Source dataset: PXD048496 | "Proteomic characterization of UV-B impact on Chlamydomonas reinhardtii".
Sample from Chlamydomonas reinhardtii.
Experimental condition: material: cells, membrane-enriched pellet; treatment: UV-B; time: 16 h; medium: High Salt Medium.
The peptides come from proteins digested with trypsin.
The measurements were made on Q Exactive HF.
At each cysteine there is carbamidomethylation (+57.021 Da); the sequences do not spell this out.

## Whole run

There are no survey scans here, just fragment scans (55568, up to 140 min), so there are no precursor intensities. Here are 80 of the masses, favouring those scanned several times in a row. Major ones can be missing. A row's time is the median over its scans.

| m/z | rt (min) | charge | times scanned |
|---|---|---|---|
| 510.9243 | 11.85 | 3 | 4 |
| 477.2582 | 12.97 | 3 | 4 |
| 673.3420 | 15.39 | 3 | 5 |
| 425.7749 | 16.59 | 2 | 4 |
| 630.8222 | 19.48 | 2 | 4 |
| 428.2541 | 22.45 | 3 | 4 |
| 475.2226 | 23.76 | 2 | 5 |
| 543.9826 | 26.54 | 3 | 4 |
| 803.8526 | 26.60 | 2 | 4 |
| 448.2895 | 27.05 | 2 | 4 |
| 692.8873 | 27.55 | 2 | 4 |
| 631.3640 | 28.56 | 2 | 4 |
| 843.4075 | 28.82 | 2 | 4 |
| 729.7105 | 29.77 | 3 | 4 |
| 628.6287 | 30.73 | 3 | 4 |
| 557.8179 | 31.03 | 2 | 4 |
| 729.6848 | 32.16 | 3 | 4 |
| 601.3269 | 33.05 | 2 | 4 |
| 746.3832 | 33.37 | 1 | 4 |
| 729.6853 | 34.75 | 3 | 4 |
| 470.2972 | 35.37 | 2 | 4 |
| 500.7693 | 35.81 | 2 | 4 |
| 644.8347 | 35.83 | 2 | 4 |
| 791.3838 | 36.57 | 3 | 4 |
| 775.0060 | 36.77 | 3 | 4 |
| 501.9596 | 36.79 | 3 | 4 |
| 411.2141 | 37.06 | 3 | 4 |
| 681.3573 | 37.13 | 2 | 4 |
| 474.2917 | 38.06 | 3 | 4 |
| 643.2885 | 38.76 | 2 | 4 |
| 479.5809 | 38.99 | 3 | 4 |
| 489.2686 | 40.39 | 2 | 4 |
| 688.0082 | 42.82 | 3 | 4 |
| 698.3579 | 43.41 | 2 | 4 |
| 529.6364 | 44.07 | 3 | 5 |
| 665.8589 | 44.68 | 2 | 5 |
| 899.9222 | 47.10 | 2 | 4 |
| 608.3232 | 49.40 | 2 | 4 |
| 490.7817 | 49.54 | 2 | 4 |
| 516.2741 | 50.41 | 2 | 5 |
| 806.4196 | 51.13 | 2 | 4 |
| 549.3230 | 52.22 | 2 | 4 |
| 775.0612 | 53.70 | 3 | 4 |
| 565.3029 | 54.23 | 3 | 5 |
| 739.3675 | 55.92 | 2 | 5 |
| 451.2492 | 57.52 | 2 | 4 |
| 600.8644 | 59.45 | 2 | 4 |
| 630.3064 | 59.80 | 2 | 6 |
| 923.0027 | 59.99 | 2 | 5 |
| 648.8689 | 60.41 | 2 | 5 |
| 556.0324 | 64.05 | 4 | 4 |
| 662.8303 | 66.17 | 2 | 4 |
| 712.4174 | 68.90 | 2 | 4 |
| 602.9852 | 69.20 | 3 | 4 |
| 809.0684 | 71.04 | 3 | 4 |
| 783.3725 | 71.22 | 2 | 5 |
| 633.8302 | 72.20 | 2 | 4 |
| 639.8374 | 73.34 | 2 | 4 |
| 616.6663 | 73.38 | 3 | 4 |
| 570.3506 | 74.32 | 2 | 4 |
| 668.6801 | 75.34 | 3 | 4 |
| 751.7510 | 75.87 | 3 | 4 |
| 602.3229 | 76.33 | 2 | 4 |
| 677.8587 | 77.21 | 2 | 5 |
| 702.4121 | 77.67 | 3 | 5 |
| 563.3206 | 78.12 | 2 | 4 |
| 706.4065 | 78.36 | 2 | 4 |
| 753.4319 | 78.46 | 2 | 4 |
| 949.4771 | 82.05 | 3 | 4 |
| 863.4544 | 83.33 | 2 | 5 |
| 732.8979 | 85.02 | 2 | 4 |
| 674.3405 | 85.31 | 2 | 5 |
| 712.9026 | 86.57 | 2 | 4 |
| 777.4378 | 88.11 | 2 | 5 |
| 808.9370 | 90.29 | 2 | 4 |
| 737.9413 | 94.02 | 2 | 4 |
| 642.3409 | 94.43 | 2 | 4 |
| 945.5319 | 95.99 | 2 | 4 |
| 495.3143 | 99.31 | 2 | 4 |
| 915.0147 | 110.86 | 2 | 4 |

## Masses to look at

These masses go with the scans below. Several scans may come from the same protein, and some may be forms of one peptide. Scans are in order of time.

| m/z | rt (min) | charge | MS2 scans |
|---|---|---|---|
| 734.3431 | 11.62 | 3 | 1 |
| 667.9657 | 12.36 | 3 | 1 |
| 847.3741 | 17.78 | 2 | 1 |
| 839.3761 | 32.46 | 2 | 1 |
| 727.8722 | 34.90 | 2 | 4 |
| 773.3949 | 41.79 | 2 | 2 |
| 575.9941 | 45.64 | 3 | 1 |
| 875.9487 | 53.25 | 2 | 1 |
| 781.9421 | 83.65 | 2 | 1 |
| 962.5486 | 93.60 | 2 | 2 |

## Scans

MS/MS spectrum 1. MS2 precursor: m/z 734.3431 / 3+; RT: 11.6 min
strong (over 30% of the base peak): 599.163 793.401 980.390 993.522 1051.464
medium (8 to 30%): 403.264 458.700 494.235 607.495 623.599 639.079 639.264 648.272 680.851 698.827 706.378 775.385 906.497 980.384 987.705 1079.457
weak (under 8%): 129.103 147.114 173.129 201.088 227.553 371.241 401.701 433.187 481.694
Best match: [Acetyl]-AQTHHTM[Oxidation]DVESLSSSEGKAK
Probability correct: 90%
Also possible: -
From: GPR1/FUN34/yaaH family protein (CHLRE_17g702900v5, A0A2K3CP17)
Marked peaks:
129.10	y1-H2O
147.11	y1
403.26	y4
433.19	b7(2+)
481.69	b8-H2O(2+)
639.26	b11-H2O(2+)
648.27	b11(2+)
706.38	y7
775.39	y8-H2O
793.40	y8
906.50	y9
980.39	b8
993.52	y10
1051.46	a9
1079.46	b9

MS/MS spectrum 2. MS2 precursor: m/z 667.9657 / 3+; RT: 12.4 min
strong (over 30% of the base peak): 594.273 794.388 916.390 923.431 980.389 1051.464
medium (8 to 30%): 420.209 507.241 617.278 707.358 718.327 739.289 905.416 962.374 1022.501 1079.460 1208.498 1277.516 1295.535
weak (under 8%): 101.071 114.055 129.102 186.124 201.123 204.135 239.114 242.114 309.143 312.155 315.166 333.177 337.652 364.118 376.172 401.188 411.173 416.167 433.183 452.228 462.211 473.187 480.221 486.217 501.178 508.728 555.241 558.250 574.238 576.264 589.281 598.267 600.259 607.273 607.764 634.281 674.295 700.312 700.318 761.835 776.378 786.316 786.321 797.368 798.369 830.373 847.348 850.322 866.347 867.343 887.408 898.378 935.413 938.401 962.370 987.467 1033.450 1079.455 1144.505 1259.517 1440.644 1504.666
Relative to scan 1, this peptide measures about 199.13 Da lighter. Recurring here: scan 1's b7(2+), b8 and b9. Shifted by that mass: that scan's y4 to 204.14 (y2 here), y7 to 507.24 (y5 here), y8 to 594.27 (y6 here), y9 to 707.36 (y7 here), y10 to 794.39 (y8 here).
Best match: [Acetyl]-AQTHHTM[Oxidation]DVESLSSSEGK
Probability correct: 99%
Also possible: -
From: GPR1/FUN34/yaaH family protein (CHLRE_17g702900v5, A0A2K3CP17)
Marked peaks:
101.07	imm. Q
114.06	b1
129.10	y1-H2O
186.12	y2-H2O
201.12	internal SL
204.14	y2
239.11	internal TH
242.11	b2
309.14	b5(2+)
315.17	a3
333.18	y3
364.12	internal TM[Oxidation]D
376.17	internal THH
420.21	y4
433.18	b7(2+)
452.23	a4
480.22	b4
501.18	internal HTM[Oxidation]D
507.24	y5
576.26	y6-H2O
589.28	a5
594.27	y6
617.28	b5
700.32	b6-H2O
707.36	y7
718.33	b6
761.84	y14(2+)
776.38	y8-H2O
794.39	y8
798.37	y15-CH4SO(2+)
830.37	y15(2+)
847.35	b7-H2O
905.42	y9-H2O
916.39	b8-CH4SO
923.43	y9
962.37	b8-H2O
980.39	b8
1022.50	y10
1051.46	a9
1079.46	b9
1144.51	b10-CH4SO
1208.50	b10
1277.52	b11-H2O
1295.54	b11
1504.67	y14-H2O

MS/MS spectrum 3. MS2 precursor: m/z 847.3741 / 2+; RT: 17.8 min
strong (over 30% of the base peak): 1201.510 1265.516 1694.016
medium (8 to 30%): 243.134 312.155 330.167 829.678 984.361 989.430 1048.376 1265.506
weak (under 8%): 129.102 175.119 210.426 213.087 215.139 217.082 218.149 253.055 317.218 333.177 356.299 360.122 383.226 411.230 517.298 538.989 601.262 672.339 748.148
Best match: LESVPDM[Oxidation]NCDALDAK
Probability correct: 90%
Also possible: -
From: Long-chain-fatty-acid--CoA ligase (CHLRE_13g566650v5, A0A2K3CZB0)
Marked peaks:
129.10	y1-H2O
215.14	a2
218.15	y2
243.13	b2
312.16	b3-H2O
330.17	b3
333.18	y3
360.12	internal PDM[Oxidation]
517.30	y5
989.43	y9-CH4SO
1201.51	y11-CH4SO
1265.52	y11

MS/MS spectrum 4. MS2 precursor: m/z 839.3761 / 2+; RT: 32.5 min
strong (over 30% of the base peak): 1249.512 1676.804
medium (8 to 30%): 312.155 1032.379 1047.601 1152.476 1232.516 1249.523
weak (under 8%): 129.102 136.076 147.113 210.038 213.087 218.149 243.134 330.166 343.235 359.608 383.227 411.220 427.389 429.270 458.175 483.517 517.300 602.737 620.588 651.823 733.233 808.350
Compared with scan 3, this peptide measures about 16.00 Da lighter. The peaks in common include scan 3's b2, b3, y2 and y5. Moved by the same mass: scan 3's y11 to 1249.52.
Best match: LESVPDMNCDALDAK
Probability correct: 99%
Also possible: -
From: Long-chain-fatty-acid--CoA ligase (CHLRE_13g566650v5, A0A2K3CZB0)
Marked peaks:
129.10	y1-H2O
147.11	y1
218.15	y2
243.13	b2
312.16	b3-H2O
330.17	b3
411.22	b4-H2O
458.18	internal PDMN
517.30	y5
733.23	internal PDMNCD
1152.48	y10
1249.52	y11

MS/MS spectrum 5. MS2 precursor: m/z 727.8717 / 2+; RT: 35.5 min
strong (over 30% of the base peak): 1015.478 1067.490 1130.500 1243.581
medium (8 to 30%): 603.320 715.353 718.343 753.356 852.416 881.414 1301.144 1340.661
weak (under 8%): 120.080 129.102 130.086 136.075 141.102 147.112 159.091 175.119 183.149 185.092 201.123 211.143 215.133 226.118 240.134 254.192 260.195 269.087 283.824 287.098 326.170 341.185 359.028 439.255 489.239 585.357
Best match: IPIDYVNTAYER as its M+1 isotope
Probability correct: 99%
Also possible: -
From: Enoyl reductase (ER) domain-containing protein (CHLRE_03g207550v5, A0A2K3DYW6)
Marked peaks:
136.08	imm. Y
175.12	y1
183.15	a2
211.14	b2
326.17	internal PID
439.26	b4
753.36	y6
852.42	y7
1015.48	y8
1130.50	y9
1243.58	y10
1340.66	y11

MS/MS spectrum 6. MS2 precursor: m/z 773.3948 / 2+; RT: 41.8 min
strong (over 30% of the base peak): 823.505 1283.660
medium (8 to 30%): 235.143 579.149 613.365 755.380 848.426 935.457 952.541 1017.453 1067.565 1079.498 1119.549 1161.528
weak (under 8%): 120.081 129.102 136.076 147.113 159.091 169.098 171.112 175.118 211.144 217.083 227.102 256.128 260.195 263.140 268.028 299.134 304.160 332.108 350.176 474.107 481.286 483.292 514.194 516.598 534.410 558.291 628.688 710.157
Best match: YVSEDEPLPLVER
Probability correct: 99%
Also possible: -
From: Aminoglycoside phosphotransferase domain-containing protein (CHLRE_07g334350v5, A0A2K3DK39)
Marked peaks:
136.08	imm. Y
175.12	y1
211.14	internal PL
217.08	internal SE
227.10	internal EP
235.14	a2
263.14	b2
304.16	y2
332.11	internal SED
350.18	b3
613.37	y5
823.51	y7
952.54	y8
1067.57	y9
1283.66	y11

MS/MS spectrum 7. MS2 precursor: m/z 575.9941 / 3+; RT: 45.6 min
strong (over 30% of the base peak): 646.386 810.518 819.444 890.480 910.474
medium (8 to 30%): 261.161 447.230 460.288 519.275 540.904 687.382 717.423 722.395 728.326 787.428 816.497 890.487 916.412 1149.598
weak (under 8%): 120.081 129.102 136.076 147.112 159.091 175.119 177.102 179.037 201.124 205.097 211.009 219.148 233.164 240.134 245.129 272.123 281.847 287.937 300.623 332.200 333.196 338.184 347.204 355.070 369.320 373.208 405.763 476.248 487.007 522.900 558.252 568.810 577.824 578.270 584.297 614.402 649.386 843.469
Best match: GVMLTHTAVVASVITAR
Probability correct: 90%
Also possible: -
From: Long-chain-fatty-acid--CoA ligase (CHLRE_13g566650v5, A0A2K3CZB0)
Marked peaks:
129.10	a2
175.12	y1
347.20	y3
460.29	y4
646.39	y6
717.42	y7
816.50	y8
910.47	b9
1149.60	b12-H2O

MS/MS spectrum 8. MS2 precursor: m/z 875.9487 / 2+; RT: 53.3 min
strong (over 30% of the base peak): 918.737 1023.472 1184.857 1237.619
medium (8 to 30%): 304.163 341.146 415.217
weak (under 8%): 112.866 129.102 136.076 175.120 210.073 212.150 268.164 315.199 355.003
Best match: VVSEVTLGYLAAEDER
Probability correct: 90%
Also possible: -
From: CCR4-NOT transcription complex subunit 1 (CHLRE_14g632950v5, A0A2K3CYY3)
Marked peaks:
136.08	imm. Y
175.12	y1
268.16	b3-H2O
304.16	y2
415.22	b4
1023.47	y9
1237.62	y11

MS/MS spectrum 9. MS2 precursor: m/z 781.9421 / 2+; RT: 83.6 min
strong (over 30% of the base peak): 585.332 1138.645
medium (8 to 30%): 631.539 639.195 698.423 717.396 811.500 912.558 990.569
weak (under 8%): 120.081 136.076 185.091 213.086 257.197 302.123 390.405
Best match: IVPDPETLLPEALR
Probability correct: 90%
Also possible: -
From: CCR4-NOT transcription complex subunit 1 (CHLRE_14g632950v5, A0A2K3CYY3)
Marked peaks:
185.09	internal PD-CO
213.09	internal PD
585.33	y5
698.42	y6
811.50	y7
912.56	y8
1138.65	y10

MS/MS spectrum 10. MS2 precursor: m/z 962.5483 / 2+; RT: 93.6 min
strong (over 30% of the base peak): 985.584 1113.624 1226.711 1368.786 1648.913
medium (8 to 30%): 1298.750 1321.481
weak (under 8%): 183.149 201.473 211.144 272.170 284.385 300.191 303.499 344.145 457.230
Best match: LVEDVAALQPSLFLGVPR
Probability correct: 90%
Also possible: -
From: Long-chain-fatty-acid--CoA ligase (CHLRE_13g566650v5, A0A2K3CZB0)
Marked peaks:
272.17	y2
344.15	internal VED
457.23	b4
985.58	y9
1113.62	y10
1226.71	y11
1368.79	y13

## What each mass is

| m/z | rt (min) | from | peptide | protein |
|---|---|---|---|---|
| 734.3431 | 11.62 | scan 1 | [Acetyl]-AQTHHTM[Oxidation]DVESLSSSEGKAK | GPR1/FUN34/yaaH family protein (A0A2K3CP17) |
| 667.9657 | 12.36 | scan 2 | [Acetyl]-AQTHHTM[Oxidation]DVESLSSSEGK | GPR1/FUN34/yaaH family protein (A0A2K3CP17) |
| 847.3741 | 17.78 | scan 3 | LESVPDM[Oxidation]NCDALDAK | Long-chain-fatty-acid--CoA ligase (A0A2K3CZB0) |
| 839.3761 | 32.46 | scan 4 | LESVPDMNCDALDAK | Long-chain-fatty-acid--CoA ligase (A0A2K3CZB0) |
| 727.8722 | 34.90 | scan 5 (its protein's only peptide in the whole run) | IPIDYVNTAYER as its M+1 isotope | Enoyl reductase (ER) domain-containing protein (A0A2K3DYW6) (rests on one peptide) |
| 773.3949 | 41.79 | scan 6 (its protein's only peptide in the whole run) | YVSEDEPLPLVER | Aminoglycoside phosphotransferase domain-containing protein (A0A2K3DK39) (rests on one peptide) |
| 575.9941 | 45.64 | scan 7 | GVMLTHTAVVASVITAR | Long-chain-fatty-acid--CoA ligase (A0A2K3CZB0) |
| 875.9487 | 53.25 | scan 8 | VVSEVTLGYLAAEDER | CCR4-NOT transcription complex subunit 1 (A0A2K3CYY3) |
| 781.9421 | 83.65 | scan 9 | IVPDPETLLPEALR | CCR4-NOT transcription complex subunit 1 (A0A2K3CYY3) |
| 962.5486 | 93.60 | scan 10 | LVEDVAALQPSLFLGVPR | Long-chain-fatty-acid--CoA ligase (A0A2K3CZB0) |

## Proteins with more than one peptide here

- Scans 1 and 2: 2 peptides of GPR1/FUN34/yaaH family protein (CHLRE_17g702900v5, A0A2K3CP17). These scans cover residues 2-21 of its 222 residues.
- Scans 3, 4, 7 and 10: 3 peptides of Long-chain-fatty-acid--CoA ligase (CHLRE_13g566650v5, A0A2K3CZB0). These scans cover residues 241-257, 308-325 and 453-467 of its 686 residues.
- Scans 8 and 9: 2 peptides of CCR4-NOT transcription complex subunit 1 (CHLRE_14g632950v5, A0A2K3CYY3). These scans cover residues 1596-1611 and 2071-2084 of its 2314 residues.